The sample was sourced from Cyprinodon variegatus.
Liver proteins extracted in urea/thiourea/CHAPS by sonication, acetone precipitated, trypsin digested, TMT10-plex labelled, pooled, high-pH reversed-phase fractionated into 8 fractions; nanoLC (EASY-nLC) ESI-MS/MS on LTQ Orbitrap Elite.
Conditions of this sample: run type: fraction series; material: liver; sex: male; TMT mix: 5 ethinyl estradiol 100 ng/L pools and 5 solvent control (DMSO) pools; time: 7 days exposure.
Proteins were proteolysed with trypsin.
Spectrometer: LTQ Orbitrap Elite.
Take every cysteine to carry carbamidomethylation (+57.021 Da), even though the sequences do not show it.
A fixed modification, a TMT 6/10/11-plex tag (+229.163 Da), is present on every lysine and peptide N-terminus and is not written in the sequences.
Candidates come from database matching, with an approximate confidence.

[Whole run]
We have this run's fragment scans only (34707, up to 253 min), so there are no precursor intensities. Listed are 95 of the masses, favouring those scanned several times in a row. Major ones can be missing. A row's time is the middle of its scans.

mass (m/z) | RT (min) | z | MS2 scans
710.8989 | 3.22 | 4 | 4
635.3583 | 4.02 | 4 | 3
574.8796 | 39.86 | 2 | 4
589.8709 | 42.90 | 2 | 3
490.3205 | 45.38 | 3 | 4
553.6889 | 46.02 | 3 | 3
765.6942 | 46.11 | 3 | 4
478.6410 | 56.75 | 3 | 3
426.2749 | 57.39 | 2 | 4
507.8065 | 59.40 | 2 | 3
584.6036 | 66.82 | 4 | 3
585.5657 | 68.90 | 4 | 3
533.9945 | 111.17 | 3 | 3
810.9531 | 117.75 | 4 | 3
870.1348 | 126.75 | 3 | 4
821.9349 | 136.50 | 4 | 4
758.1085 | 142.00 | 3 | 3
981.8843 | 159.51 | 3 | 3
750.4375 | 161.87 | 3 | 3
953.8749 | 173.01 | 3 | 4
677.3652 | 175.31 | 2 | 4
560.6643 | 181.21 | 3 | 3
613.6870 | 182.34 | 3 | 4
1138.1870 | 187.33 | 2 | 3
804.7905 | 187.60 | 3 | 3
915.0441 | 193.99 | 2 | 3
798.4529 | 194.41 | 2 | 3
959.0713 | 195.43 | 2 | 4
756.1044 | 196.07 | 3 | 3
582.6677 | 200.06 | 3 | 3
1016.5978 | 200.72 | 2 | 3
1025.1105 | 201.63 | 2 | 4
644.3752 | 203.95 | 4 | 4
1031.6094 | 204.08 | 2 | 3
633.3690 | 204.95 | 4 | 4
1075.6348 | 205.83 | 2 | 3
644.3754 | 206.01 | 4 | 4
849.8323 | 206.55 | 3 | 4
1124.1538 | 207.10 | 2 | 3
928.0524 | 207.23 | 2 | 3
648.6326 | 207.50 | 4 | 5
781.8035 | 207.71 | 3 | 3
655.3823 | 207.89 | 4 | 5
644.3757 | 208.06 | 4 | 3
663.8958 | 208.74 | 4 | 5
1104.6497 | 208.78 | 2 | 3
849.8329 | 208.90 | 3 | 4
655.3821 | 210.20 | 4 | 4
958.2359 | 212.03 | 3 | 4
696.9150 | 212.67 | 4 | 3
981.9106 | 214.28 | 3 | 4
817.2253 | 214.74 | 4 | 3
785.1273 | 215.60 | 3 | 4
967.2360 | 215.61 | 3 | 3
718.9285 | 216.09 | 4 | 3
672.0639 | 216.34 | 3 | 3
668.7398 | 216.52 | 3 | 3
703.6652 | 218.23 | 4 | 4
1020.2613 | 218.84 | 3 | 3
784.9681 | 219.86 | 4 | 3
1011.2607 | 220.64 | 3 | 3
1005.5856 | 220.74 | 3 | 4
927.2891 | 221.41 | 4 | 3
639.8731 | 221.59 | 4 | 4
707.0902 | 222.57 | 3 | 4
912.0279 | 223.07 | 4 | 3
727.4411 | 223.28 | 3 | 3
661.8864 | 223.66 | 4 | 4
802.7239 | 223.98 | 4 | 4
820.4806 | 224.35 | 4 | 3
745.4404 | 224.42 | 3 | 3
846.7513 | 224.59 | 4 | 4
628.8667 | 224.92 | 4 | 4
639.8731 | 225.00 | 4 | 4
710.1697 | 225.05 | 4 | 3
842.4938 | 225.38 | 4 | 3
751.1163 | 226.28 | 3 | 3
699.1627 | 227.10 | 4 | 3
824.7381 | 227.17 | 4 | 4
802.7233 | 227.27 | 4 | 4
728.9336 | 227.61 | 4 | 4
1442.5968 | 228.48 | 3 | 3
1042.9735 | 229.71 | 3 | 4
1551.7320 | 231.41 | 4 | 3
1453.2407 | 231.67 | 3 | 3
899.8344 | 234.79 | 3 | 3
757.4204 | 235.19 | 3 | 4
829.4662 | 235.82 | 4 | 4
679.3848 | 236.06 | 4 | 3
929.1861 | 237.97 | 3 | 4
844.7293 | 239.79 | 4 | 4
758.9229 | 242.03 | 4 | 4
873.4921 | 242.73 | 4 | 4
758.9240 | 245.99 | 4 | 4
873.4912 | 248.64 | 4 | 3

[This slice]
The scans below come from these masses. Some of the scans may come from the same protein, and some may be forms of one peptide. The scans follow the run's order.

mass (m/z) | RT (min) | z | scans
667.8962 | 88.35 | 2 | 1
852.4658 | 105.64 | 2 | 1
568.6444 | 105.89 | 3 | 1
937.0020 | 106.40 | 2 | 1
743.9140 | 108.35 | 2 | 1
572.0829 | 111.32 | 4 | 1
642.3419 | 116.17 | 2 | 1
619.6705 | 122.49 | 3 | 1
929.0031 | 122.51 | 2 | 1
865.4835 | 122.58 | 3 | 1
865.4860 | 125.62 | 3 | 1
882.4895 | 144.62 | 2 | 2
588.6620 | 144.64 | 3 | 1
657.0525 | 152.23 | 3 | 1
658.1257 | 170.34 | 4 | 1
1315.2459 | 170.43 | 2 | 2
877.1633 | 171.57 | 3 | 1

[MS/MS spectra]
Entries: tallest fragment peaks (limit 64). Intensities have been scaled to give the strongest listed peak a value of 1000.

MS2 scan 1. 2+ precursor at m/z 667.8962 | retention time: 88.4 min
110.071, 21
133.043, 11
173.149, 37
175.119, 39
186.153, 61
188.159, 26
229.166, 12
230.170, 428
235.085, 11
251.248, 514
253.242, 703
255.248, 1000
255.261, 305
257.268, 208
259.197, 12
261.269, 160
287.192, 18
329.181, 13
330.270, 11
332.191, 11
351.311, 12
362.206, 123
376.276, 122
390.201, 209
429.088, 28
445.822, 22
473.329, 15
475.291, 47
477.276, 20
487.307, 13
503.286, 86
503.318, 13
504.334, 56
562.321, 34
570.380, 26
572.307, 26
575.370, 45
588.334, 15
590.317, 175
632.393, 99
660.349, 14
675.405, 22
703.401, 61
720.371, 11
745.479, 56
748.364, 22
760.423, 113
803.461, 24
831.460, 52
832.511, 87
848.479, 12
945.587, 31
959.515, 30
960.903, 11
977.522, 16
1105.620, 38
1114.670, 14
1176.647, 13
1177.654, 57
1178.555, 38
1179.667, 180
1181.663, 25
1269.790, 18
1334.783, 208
Annotated peaks: 376.276: y1 +K, 504.334: y2 +Q, 575.370: y3 +A, 632.393: y4 +G, 745.479: y5 +L, 832.511: y6 +S, 945.587: y7 +L, 390.201: b1 +C, 503.286: b2 +L, 590.317: b3 +S, 703.401: b4 +L, 760.423: b5 +G, 831.460: b6 +A, 959.515: b7 +Q, 487.307: y2-NH3, 572.307: b3-H2O, 362.206: a1, 475.291: a2, 562.321: a3, 675.405: a4, 803.461: a6, 1334.783: prec, 329.181: int(SLGA), 133.043: imm. C(cam), 230.170: cleaved tag
Potential peptides: {"CLSLGAQK": "99%"}
Source protein: Hydroxysteroid (11-beta) dehydrogenase 1-like a (A0A3Q2EB19)

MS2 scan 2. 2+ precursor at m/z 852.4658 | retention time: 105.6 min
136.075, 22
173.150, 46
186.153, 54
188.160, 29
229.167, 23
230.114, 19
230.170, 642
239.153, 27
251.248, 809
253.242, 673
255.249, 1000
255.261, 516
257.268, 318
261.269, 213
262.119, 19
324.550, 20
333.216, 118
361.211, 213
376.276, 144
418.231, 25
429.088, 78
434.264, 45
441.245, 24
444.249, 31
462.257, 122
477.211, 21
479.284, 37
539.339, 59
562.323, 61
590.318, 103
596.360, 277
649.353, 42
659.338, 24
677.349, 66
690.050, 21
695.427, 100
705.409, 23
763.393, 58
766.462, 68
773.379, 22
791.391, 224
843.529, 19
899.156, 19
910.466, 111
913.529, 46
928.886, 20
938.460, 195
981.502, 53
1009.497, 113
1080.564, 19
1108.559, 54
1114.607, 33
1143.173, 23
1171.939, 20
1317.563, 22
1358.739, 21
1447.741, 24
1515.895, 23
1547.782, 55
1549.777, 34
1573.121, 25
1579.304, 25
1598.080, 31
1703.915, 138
Annotated peaks: 376.276: y1 +K, 539.339: y2 +Y, 596.360: y3 +G, 695.427: y4 +V, 766.462: y5 +A, 913.529: y6 +F, 1114.607: y8 +SN, 361.211: b1 +M, 462.257: b2 +T, 590.318: b3 +Q, 677.349: b4 +S, 791.391: b5 +N, 938.460: b6 +F, 1009.497: b7 +A, 1108.559: b8 +V, 444.249: b2-H2O, 659.338: b4-H2O, 773.379: b5-H2O, 333.216: a1, 434.264: a2, 562.323: a3, 649.353: a4, 763.393: a5, 910.466: a6, 981.502: a7, 1080.564: a8, 1703.915: prec, 477.211: int(QSNF), 136.075: imm. Y, 230.170: cleaved tag
Potential peptides: {"MTQSNFAVGYK": "99%"}
Source protein: Non-selective voltage-gated ion channel VDAC2 (A0A3Q2G6M1)

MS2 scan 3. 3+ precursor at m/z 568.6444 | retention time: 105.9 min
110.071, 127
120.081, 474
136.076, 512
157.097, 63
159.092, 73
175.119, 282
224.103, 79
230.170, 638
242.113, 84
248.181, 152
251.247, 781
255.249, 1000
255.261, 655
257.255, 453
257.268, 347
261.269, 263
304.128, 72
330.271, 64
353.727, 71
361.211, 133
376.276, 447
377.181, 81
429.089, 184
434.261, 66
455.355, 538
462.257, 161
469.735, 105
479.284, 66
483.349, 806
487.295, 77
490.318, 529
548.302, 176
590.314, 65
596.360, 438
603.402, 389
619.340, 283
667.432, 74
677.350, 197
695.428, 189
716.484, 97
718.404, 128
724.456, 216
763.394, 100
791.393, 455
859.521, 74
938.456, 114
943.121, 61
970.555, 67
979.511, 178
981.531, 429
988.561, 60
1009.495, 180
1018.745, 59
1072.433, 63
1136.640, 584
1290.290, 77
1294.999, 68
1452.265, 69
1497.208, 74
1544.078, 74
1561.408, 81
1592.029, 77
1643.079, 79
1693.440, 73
Same neutral mass as scan 2, in a different charge state and at about the same time. Recurring here: scan 2's b3, b4, b5, b6, b7, y1, y3 and y4.
Annotated peaks: 376.276: y1 +K, 596.360: y3 +GY, 695.428: y4 +V, 361.211: b1 +M, 462.257: b2 +T, 590.314: b3 +Q, 677.350: b4 +S, 791.393: b5 +N, 938.456: b6 +F, 1009.495: b7 +A, 434.261: a2, 763.394: a5, 120.081: imm. F, 136.076: imm. Y, 230.170: cleaved tag
Potential peptides: {"MTQSNFAVGYK": "99%"}
Source protein: Non-selective voltage-gated ion channel VDAC2 (A0A3Q2G6M1)

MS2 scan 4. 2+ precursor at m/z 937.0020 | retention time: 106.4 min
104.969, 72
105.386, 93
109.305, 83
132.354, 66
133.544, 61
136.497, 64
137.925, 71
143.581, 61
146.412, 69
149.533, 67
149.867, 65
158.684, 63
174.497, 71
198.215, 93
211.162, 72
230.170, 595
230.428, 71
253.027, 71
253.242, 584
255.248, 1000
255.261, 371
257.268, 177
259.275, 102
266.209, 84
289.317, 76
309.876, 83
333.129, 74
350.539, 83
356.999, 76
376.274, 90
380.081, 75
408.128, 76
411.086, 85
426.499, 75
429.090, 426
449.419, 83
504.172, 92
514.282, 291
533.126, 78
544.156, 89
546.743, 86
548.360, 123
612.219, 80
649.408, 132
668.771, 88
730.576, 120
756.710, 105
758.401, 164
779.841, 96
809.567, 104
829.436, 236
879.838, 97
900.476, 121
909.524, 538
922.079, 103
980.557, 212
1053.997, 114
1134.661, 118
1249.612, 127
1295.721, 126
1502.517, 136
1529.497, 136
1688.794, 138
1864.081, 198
Annotated peaks: 376.274: y1 +K, 548.360: y3 +AT, 649.408: y4 +T, 909.524: y6 +PY, 980.557: y7 +A, 1295.721: y10 +PFA, 514.282: b3-CH4SO, 758.401: b5-CH4SO, 829.436: b6-CH4SO, 900.476: b7-CH4SO, 230.170: cleaved tag
Potential peptides: {"M(+15.99)SNPFAAPYTATK": "90%"}
Source protein: Hydroxysteroid (11-beta) dehydrogenase 1-like a (A0A3Q2EB19)

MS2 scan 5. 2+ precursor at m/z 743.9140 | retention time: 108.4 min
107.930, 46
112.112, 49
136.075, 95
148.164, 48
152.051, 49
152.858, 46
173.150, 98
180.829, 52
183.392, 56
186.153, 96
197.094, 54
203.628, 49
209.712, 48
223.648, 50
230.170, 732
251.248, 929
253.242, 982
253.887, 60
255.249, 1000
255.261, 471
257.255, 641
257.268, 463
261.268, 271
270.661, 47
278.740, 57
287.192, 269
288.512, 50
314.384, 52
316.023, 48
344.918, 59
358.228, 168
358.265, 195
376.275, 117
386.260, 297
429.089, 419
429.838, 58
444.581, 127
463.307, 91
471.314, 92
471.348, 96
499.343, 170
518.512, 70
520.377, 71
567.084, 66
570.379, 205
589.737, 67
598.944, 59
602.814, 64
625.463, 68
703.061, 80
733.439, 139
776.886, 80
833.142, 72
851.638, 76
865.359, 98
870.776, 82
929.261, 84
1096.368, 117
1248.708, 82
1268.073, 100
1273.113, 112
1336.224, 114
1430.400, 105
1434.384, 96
Annotated peaks: 376.275: y1 +K, 463.307: y2 +S, 287.192: b1 +G, 386.260: b2 +V, 499.343: b3 +L, 570.379: b4 +A, 733.439: b5 +Y, 358.265: a2, 471.348: a3, 136.075: imm. Y, 230.170: cleaved tag
Potential peptides: {"GVLAYCMSK": "90%"}
Source protein: Zgc:101858 (A0A3Q2E055)

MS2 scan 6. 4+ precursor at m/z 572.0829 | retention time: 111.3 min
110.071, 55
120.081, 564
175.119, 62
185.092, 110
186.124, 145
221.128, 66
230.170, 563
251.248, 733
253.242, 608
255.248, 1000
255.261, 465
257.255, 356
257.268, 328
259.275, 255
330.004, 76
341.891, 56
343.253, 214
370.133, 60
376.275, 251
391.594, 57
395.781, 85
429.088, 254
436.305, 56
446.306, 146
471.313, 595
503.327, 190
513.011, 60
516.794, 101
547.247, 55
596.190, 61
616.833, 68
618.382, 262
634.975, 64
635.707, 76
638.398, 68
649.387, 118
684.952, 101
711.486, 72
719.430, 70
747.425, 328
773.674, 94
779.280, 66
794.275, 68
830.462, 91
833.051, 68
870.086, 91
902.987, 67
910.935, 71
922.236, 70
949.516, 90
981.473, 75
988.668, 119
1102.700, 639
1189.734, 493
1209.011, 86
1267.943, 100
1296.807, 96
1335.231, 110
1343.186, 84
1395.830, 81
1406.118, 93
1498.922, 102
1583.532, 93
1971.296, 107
Annotated peaks: 376.275: y1 +K, 395.781: y3++ +GK, 446.306: y4++ +T, 503.327: y5++ +N, 1102.700: y6 +P, 1189.734: y7 +S, 719.430: y9++ +TF, 343.253: b1 +L, 471.313: b2 +Q, 618.382: b3 +F, 747.425: b4 +E, 949.516: b6 +TT, 830.462: b5-H2O, 120.081: imm. F, 230.170: cleaved tag
Potential peptides: {"LQFETTFSPNTGKK": "99%"}
Source protein: Non-selective voltage-gated ion channel VDAC2 (A0A3Q2G6M1)

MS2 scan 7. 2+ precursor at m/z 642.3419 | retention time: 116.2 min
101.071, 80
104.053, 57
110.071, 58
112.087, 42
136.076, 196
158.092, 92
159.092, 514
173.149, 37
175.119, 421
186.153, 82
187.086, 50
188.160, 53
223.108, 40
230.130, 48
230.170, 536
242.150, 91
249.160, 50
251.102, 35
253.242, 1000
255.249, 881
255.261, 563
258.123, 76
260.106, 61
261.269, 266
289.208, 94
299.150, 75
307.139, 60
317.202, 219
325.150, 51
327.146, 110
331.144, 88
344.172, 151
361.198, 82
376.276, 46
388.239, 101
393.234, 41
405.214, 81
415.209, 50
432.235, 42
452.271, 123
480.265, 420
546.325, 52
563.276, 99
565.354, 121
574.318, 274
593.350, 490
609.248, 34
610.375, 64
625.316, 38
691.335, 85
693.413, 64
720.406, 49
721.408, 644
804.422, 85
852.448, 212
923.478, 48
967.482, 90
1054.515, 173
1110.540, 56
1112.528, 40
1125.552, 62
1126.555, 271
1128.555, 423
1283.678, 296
Annotated peaks: 175.119: y1 +R, 361.198: y2 +W, 432.235: y3 +A, 563.276: y4 +M, 691.335: y5 +Q, 804.422: y6 +I, 967.482: y7 +Y, 317.202: b1 +S, 480.265: b2 +Y, 593.350: b3 +I, 721.408: b4 +Q, 852.448: b5 +M, 923.478: b6 +A, 158.092: y1-NH3, 344.172: y2-NH3, 415.209: y3-NH3, 289.208: a1, 452.271: a2, 565.354: a3, 693.413: a4, 1283.678: prec, 331.144: int(QMA), 405.214: int(YIQ), 101.071: imm. Q, 104.053: imm. M, 112.087: imm. R-NH3, 136.076: imm. Y, 159.092: imm. W, 230.170: cleaved tag
Potential peptides: {"SYIQMAWR": "99%"}
Source protein: Hydroxysteroid (11-beta) dehydrogenase 1-like a (A0A3Q2EB19)

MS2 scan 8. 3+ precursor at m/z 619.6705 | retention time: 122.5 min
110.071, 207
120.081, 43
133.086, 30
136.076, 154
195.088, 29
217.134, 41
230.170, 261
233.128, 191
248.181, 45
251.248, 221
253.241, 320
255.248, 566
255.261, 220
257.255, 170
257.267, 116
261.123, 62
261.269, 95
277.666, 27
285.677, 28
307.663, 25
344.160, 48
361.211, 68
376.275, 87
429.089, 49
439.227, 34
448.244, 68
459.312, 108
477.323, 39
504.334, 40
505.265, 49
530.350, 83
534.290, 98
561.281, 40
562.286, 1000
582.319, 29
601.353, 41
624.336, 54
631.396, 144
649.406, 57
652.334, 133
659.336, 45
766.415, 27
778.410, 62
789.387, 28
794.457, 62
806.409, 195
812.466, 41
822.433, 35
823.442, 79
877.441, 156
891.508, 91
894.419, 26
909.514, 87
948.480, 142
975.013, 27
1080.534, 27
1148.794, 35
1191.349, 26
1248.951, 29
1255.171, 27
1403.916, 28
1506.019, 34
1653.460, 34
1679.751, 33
Relative to scan 4, this peptide measures about 16.00 Da lighter. Recurring here: scan 4's y1, y4 and y6.
Annotated peaks: 376.275: y1 +K, 477.323: y2 +T, 649.406: y4 +TA, 812.466: y5 +Y, 909.514: y6 +P, 361.211: b1 +M, 448.244: b2 +S, 562.286: b3 +N, 659.336: b4 +P, 806.409: b5 +F, 877.441: b6 +A, 948.480: b7 +A, 459.312: y2-H2O, 530.350: y3-H2O, 631.396: y4-H2O, 794.457: y5-H2O, 891.508: y6-H2O, 789.387: b5-NH3, 534.290: a3, 778.410: a5, 233.128: int(PY-CO), 261.123: int(PY), 120.081: imm. F, 136.076: imm. Y, 230.170: cleaved tag
Potential peptides: {"MSNPFAAPYTATK": "99%"}
Source protein: Hydroxysteroid (11-beta) dehydrogenase 1-like a (A0A3Q2EB19)

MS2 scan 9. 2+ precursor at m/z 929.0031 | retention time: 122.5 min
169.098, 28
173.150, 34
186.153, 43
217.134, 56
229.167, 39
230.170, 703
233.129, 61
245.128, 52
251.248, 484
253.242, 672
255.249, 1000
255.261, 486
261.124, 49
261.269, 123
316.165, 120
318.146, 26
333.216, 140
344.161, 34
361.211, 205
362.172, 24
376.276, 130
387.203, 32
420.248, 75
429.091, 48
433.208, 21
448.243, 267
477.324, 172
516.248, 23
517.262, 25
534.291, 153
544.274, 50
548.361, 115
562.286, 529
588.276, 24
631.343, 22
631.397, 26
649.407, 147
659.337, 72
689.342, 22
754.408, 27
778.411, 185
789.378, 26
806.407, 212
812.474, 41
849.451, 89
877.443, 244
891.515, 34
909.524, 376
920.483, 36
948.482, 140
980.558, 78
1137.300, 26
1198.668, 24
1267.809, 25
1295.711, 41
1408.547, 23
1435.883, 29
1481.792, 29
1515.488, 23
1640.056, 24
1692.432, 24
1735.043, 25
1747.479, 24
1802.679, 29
Same neutral mass as scan 8, at another charge and at about the same time. Recurring here: scan 8's b5, b6, b7, y1, y2, y4, y5 and y6.
Annotated peaks: 376.276: y1 +K, 477.324: y2 +T, 548.361: y3 +A, 649.407: y4 +T, 812.474: y5 +Y, 909.524: y6 +P, 980.558: y7 +A, 1198.668: y9 +FA, 1295.711: y10 +P, 361.211: b1 +M, 448.243: b2 +S, 562.286: b3 +N, 659.337: b4 +P, 806.407: b5 +F, 877.443: b6 +A, 948.482: b7 +A, 631.397: y4-H2O, 891.515: y6-H2O, 544.274: b3-H2O, 789.378: b5-NH3, 333.216: a1, 420.248: a2, 534.291: a3, 631.343: a4, 778.411: a5, 849.451: a6, 920.483: prec-NH3++, 169.098: int(AP), 217.134: int(PF-CO), 233.129: int(PY-CO), 245.128: int(PF), 261.124: int(PY), 316.165: int(PFA), 344.161: int(PYT-H2O), 362.172: int(PYT), 387.203: int(PFAA), 433.208: int(APYT), 230.170: cleaved tag
Potential peptides: {"MSNPFAAPYTATK": "99%"}
Source protein: Hydroxysteroid (11-beta) dehydrogenase 1-like a (A0A3Q2EB19)

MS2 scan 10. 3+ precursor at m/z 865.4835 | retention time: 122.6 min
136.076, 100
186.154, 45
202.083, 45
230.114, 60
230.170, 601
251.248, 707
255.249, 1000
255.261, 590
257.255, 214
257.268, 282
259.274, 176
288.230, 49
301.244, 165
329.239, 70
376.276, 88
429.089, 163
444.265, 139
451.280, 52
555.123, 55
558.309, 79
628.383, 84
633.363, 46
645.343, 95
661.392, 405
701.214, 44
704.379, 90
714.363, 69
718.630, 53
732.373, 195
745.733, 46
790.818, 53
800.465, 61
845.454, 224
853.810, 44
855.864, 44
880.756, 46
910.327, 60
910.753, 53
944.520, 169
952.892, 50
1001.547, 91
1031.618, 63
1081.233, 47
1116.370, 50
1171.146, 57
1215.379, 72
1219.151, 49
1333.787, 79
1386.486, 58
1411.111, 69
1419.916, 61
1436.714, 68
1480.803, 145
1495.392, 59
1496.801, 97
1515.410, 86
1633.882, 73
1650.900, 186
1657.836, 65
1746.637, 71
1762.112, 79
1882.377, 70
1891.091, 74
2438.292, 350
Annotated peaks: 376.276: y1 +K, 661.392: y4 +PGM, 1031.618: y7 +TLR, 1480.803: y11, 329.239: b1 +V, 444.265: b2 +N(+0.98), 558.309: b3 +N, 645.343: b4 +S, 732.373: b5 +S, 845.454: b6 +L, 944.520: b7 +V, 1001.547: b8 +G, 800.465: y5-NH3, 1633.882: y13-NH3, 714.363: b5-H2O, 301.244: a1, 704.379: a5, 136.076: imm. Y, 230.170: cleaved tag
Potential peptides: {"VN(+0.98)NSSLVGIGYTQTLRPGMK": "98%"}
Source protein: Non-selective voltage-gated ion channel VDAC2 (A0A3Q2G6M1)

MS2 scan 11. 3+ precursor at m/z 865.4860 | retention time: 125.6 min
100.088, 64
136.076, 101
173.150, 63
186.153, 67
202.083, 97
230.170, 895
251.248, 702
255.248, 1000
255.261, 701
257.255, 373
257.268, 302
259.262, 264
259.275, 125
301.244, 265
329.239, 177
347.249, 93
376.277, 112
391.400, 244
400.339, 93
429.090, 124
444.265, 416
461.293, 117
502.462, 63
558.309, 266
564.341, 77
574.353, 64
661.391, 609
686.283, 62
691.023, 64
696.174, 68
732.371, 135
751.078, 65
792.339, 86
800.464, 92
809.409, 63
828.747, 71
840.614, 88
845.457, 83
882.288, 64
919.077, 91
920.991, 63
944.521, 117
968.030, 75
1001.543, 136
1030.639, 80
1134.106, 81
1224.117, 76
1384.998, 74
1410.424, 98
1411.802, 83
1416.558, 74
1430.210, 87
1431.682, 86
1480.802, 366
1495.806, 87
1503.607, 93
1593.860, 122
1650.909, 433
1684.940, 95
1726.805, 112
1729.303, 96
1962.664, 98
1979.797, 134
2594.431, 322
The same precursor as scan 10, but 3 min later. The peaks in common include that scan's b3, b5, b6, b7, b8, y1, y4 and y11.
Annotated peaks: 376.277: y1 +K, 564.341: y3 +GM, 661.391: y4 +P, 1480.802: y11, 1650.909: y13 +GI, 329.239: b1 +V, 444.265: b2 +N(+0.98), 558.309: b3 +N, 732.371: b5 +SS, 845.457: b6 +L, 944.521: b7 +V, 1001.543: b8 +G, 800.464: y5-NH3, 301.244: a1, 2594.431: prec, 136.076: imm. Y, 230.170: cleaved tag
Potential peptides: {"VN(+0.98)NSSLVGIGYTQTLRPGMK": "98%"}
Source protein: Non-selective voltage-gated ion channel VDAC2 (A0A3Q2G6M1)

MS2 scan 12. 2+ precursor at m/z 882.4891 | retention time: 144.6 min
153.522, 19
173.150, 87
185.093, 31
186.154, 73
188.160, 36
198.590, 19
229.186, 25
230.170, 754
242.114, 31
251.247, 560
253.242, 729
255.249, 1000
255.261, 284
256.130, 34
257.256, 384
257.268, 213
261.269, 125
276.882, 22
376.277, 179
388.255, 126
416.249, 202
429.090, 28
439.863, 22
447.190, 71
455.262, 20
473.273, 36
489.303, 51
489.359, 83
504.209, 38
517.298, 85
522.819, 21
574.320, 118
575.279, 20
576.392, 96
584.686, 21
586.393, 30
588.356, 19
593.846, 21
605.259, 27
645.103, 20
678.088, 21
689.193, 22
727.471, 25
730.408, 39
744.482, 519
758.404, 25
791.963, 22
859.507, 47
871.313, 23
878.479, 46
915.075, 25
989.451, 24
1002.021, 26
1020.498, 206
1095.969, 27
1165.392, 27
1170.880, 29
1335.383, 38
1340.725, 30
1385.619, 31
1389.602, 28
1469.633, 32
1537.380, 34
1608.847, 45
Annotated peaks: 376.277: y1 +K, 489.359: y2 +L, 576.392: y3 +S, 744.482: y5 +PA, 859.507: y6 +D, 416.249: b1 +W, 517.298: b2 +T, 574.320: b3 +G, 758.404: b5 +PS, 1020.498: b7 +FD, 388.255: a1, 489.303: a2, 730.408: a5, 242.114: int(GPS), 256.130: int(TGP), 447.190: int(PSFD), 230.170: cleaved tag
Potential peptides: {"WTGPSFDPASLK": "99%"}
Source protein: Hydroxysteroid (11-beta) dehydrogenase 1-like a (A0A3Q2EB19)

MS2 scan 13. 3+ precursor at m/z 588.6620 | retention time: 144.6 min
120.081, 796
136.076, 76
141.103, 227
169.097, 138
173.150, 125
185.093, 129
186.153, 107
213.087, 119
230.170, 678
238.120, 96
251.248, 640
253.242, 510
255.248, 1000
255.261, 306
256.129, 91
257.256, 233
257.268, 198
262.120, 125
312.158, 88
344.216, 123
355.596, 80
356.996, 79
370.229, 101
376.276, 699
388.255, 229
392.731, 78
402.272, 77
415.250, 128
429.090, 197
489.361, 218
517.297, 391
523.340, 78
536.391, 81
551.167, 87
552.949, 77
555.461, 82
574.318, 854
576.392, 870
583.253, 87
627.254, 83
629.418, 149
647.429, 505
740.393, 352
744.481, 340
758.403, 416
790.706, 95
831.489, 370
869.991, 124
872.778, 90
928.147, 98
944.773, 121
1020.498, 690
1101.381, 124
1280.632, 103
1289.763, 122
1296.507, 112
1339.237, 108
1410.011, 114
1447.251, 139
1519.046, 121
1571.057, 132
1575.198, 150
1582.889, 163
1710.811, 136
The same neutral mass as scan 12, at another charge and at about the same time. The peaks in common include that scan's b2, b3, b5, b7, y1, y2, y3 and y5.
Annotated peaks: 376.276: y1 +K, 489.361: y2 +L, 576.392: y3 +S, 647.429: y4 +A, 744.481: y5 +P, 517.297: b2 +WT, 574.318: b3 +G, 758.403: b5 +PS, 1020.498: b7 +FD, 629.418: y4-H2O, 740.393: b5-H2O, 388.255: a1, 141.103: int(PA-CO), 169.097: int(PA), 185.093: int(PS), 213.087: int(DP), 238.120: int(TGP-H2O), 256.129: int(TGP), 120.081: imm. F, 230.170: cleaved tag
Potential peptides: {"WTGPSFDPASLK": "99%"}
Source protein: Hydroxysteroid (11-beta) dehydrogenase 1-like a (A0A3Q2EB19)

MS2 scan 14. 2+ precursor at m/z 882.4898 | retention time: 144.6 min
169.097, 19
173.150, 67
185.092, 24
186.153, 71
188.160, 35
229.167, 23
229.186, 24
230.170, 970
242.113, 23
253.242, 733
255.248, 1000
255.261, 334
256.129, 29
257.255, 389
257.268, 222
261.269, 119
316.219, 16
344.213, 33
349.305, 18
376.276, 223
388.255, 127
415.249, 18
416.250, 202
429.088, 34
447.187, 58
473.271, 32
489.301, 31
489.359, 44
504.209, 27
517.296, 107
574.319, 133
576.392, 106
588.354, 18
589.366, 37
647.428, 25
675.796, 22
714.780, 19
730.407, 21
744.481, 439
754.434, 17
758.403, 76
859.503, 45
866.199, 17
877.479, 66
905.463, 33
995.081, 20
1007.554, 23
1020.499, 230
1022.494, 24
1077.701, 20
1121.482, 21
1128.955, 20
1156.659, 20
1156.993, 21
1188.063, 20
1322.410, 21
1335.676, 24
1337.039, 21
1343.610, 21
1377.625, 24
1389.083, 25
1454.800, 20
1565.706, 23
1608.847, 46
The same neutral mass as scan 13, in a different charge state and at about the same time. Shared peaks include that scan's b3, b5, b7, y1, y2, y3, y4 and y5.
Annotated peaks: 376.276: y1 +K, 489.359: y2 +L, 576.392: y3 +S, 647.428: y4 +A, 744.481: y5 +P, 859.503: y6 +D, 416.250: b1 +W, 517.296: b2 +T, 574.319: b3 +G, 758.403: b5 +PS, 905.463: b6 +F, 1020.499: b7 +D, 388.255: a1, 489.301: a2, 730.407: a5, 877.479: a6, 242.113: int(GPS), 256.129: int(TGP), 447.187: int(PSFD), 230.170: cleaved tag
Potential peptides: {"WTGPSFDPASLK": "99%"}
Source protein: Hydroxysteroid (11-beta) dehydrogenase 1-like a (A0A3Q2EB19)

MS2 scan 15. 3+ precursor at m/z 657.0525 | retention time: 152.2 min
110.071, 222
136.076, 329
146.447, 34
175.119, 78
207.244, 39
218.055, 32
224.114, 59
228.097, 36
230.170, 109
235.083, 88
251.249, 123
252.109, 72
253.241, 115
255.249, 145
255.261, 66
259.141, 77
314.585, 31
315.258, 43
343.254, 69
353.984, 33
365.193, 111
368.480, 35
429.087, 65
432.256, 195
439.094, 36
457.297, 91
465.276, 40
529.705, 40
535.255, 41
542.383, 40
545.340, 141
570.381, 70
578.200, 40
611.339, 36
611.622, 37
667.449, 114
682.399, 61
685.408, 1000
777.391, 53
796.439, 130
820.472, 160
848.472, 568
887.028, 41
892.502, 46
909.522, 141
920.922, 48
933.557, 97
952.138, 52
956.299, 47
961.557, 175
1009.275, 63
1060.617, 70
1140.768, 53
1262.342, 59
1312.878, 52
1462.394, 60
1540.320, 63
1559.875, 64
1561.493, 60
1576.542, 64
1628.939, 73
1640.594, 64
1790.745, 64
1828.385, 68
Annotated peaks: 175.119: y1 +R, 432.256: y4 +GVT, 545.340: y5 +I, 682.399: y6 +H, 796.439: y7 +N, 909.522: y8 +L, 343.254: b1 +L, 457.297: b3 +GG, 570.381: b4 +L, 685.408: b5 +D, 848.472: b6 +Y, 961.557: b7 +L, 1060.617: b8 +V, 259.141: y2-NH3, 892.502: y8-NH3, 315.258: a1, 542.383: a4, 820.472: a6, 933.557: a7, 224.114: int(NH-CO), 252.109: int(NH), 365.193: int(LNH), 110.071: imm. H, 136.076: imm. Y, 230.170: cleaved tag
Potential peptides: {"LGGLDYLVLNHIGVTR": "99%"}
Source protein: Hydroxysteroid (11-beta) dehydrogenase 1-like a (A0A3Q2EB19)

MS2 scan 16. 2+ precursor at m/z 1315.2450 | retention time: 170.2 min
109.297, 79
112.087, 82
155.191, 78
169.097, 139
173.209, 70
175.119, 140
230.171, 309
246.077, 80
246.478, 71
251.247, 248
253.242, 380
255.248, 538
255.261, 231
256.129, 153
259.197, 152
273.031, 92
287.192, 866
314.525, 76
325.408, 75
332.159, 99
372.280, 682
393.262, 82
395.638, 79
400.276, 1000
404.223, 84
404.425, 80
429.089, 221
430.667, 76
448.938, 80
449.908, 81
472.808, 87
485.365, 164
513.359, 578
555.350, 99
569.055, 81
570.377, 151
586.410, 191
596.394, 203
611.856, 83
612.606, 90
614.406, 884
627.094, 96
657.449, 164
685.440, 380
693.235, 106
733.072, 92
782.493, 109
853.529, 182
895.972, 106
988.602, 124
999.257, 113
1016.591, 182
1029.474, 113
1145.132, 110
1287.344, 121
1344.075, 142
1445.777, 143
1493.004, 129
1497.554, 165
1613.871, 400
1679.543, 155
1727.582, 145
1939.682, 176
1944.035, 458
Annotated peaks: 175.119: y1 +R, 404.223: y4 +GAT, 1445.777: y14, 1613.871: y16 +PA, 287.192: b1 +G, 400.276: b2 +I, 513.359: b3 +I, 614.406: b4 +T, 685.440: b5 +A, 782.493: b6 +P, 853.529: b7 +A, 1016.591: b8 +Y, 596.394: b4-H2O, 259.197: a1, 372.280: a2, 485.365: a3, 586.410: a4, 657.449: a5, 988.602: a8, 169.097: int(AP), 256.129: int(PAS), 332.159: int(PAY), 112.087: imm. R-NH3, 230.171: cleaved tag
Potential peptides: {"GIITAPAYPASEASLNIIITGATR": "90%"}
Source protein: Hydroxysteroid (11-beta) dehydrogenase 1-like a (A0A3Q2EB19)

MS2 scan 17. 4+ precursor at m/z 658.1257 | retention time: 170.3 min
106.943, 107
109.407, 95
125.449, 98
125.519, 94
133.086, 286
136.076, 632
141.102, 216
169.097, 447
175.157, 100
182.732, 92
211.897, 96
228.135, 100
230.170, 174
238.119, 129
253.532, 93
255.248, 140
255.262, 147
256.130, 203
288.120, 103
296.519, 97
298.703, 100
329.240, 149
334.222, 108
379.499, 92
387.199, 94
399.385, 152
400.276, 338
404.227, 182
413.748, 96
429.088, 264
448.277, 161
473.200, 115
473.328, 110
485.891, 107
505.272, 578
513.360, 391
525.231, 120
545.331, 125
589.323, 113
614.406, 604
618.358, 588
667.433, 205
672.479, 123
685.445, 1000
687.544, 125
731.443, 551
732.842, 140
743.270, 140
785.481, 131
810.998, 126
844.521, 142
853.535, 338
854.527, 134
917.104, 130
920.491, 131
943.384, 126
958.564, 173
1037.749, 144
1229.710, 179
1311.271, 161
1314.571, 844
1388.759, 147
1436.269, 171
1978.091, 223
The same neutral mass as scan 16, at another charge and at about the same time. Shared peaks include that scan's b2, b3, b4, b5, b7 and y4.
Annotated peaks: 404.227: y4, 505.272: y5 +T, 618.358: y6 +I, 731.443: y7 +I, 844.521: y8 +I, 958.564: y9 +N, 1229.710: y12 +ASL, 400.276: b2 +GI, 513.360: b3 +I, 614.406: b4 +T, 685.445: b5 +A, 853.535: b7 +PA, 387.199: y4-NH3, 667.433: b5-H2O, 141.102: int(AP-CO), 169.097: int(AP), 228.135: int(LN), 238.119: int(PAS-H2O), 256.130: int(PAS), 288.120: int(ASE), 136.076: imm. Y, 230.170: cleaved tag
Potential peptides: {"GIITAPAYPASEASLNIIITGATR": "99%"}
Source protein: Hydroxysteroid (11-beta) dehydrogenase 1-like a (A0A3Q2EB19)

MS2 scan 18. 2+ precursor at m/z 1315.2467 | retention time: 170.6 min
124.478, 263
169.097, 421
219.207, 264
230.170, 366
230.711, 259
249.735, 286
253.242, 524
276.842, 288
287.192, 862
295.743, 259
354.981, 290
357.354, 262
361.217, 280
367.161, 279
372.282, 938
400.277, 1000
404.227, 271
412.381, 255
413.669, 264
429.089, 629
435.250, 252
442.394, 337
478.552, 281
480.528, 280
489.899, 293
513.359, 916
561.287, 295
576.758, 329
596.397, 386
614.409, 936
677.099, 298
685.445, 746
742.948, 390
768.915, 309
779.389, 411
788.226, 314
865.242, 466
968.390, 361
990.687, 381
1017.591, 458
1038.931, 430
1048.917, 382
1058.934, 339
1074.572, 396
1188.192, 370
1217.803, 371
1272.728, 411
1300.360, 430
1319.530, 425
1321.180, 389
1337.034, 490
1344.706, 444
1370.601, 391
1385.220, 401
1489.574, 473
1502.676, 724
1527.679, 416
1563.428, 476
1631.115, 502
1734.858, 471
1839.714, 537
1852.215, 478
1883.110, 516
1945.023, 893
The same precursor as scan 16 and at about the same time. Recurring here: scan 16's b1, b2, b3, b4, b5 and y4.
Annotated peaks: 404.227: y4, 287.192: b1 +G, 400.277: b2 +I, 513.359: b3 +I, 614.409: b4 +T, 685.445: b5 +A, 596.397: b4-H2O, 372.282: a2, 230.170: cleaved tag
Potential peptides: {"GIITAPAYPASEASLNIIITGATR": "90%"}
Source protein: Hydroxysteroid (11-beta) dehydrogenase 1-like a (A0A3Q2EB19)

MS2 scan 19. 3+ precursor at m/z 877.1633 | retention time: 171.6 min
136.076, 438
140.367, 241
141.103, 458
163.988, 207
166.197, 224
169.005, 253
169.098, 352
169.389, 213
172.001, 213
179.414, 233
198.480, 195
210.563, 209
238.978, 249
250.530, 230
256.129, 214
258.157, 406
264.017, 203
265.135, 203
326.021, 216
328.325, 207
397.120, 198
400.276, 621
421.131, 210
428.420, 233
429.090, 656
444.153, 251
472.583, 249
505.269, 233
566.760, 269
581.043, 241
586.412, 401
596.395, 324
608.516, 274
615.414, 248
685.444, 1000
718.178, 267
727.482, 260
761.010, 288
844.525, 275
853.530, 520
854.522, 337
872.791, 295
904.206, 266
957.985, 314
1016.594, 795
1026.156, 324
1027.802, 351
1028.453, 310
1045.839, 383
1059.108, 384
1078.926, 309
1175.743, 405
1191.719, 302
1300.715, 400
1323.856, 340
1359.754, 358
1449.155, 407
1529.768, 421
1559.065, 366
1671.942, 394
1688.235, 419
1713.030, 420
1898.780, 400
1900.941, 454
Same neutral mass as scan 17, at another charge. The peaks in common include scan 17's b2, b5, b7, y5 and y8.
Annotated peaks: 505.269: y5, 844.525: y8 +III, 400.276: b2 +GI, 685.444: b5 +ITA, 853.530: b7 +PA, 1016.594: b8 +Y, 258.157: y2-H2O, 596.395: b4-H2O, 256.129: int(PAS), 136.076: imm. Y
Potential peptides: {"GIITAPAYPASEASLNIIITGATR": "90%"}
Source protein: Hydroxysteroid (11-beta) dehydrogenase 1-like a (A0A3Q2EB19)

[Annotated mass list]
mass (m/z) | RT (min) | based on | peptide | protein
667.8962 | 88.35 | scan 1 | CLSLGAQK | Hydroxysteroid (11-beta) dehydrogenase 1-like a (A0A3Q2EB19)
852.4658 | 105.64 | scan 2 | MTQSNFAVGYK | Non-selective voltage-gated ion channel VDAC2 (A0A3Q2G6M1)
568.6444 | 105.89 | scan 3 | MTQSNFAVGYK | Non-selective voltage-gated ion channel VDAC2 (A0A3Q2G6M1)
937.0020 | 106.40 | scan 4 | M(+15.99)SNPFAAPYTATK | Hydroxysteroid (11-beta) dehydrogenase 1-like a (A0A3Q2EB19)
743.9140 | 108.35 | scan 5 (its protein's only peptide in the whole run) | GVLAYCMSK | Zgc:101858 (A0A3Q2E055) (rests on one peptide)
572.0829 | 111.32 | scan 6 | LQFETTFSPNTGKK | Non-selective voltage-gated ion channel VDAC2 (A0A3Q2G6M1)
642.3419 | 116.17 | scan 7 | SYIQMAWR | Hydroxysteroid (11-beta) dehydrogenase 1-like a (A0A3Q2EB19)
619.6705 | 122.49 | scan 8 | MSNPFAAPYTATK | Hydroxysteroid (11-beta) dehydrogenase 1-like a (A0A3Q2EB19)
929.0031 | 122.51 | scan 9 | MSNPFAAPYTATK | Hydroxysteroid (11-beta) dehydrogenase 1-like a (A0A3Q2EB19)
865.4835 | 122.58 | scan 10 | VN(+0.98)NSSLVGIGYTQTLRPGMK | Non-selective voltage-gated ion channel VDAC2 (A0A3Q2G6M1)
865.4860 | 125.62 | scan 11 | VN(+0.98)NSSLVGIGYTQTLRPGMK | Non-selective voltage-gated ion channel VDAC2 (A0A3Q2G6M1)
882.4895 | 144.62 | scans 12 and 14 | WTGPSFDPASLK | Hydroxysteroid (11-beta) dehydrogenase 1-like a (A0A3Q2EB19)
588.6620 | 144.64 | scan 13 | WTGPSFDPASLK | Hydroxysteroid (11-beta) dehydrogenase 1-like a (A0A3Q2EB19)
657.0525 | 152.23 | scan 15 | LGGLDYLVLNHIGVTR | Hydroxysteroid (11-beta) dehydrogenase 1-like a (A0A3Q2EB19)
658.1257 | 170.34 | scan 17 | GIITAPAYPASEASLNIIITGATR | Hydroxysteroid (11-beta) dehydrogenase 1-like a (A0A3Q2EB19)
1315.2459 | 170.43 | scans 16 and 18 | GIITAPAYPASEASLNIIITGATR | Hydroxysteroid (11-beta) dehydrogenase 1-like a (A0A3Q2EB19)
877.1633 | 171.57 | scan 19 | GIITAPAYPASEASLNIIITGATR | Hydroxysteroid (11-beta) dehydrogenase 1-like a (A0A3Q2EB19)

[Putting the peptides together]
- Scans 1, 4, 7, 8, 9, 12, 13, 14, 15, 16, 17, 18 and 19: 6 peptides of Hydroxysteroid (11-beta) dehydrogenase 1-like a (A0A3Q2EB19). These scans cover residues 21-32, 77-84, 109-124, 145-152, 174-186 and 228-251 of its 287 residues.
- Scans 2, 3, 6, 10 and 11: 3 peptides of Non-selective voltage-gated ion channel VDAC2 (A0A3Q2G6M1). These scans cover residues 97-110, 164-174 and 237-256 of its 283 residues.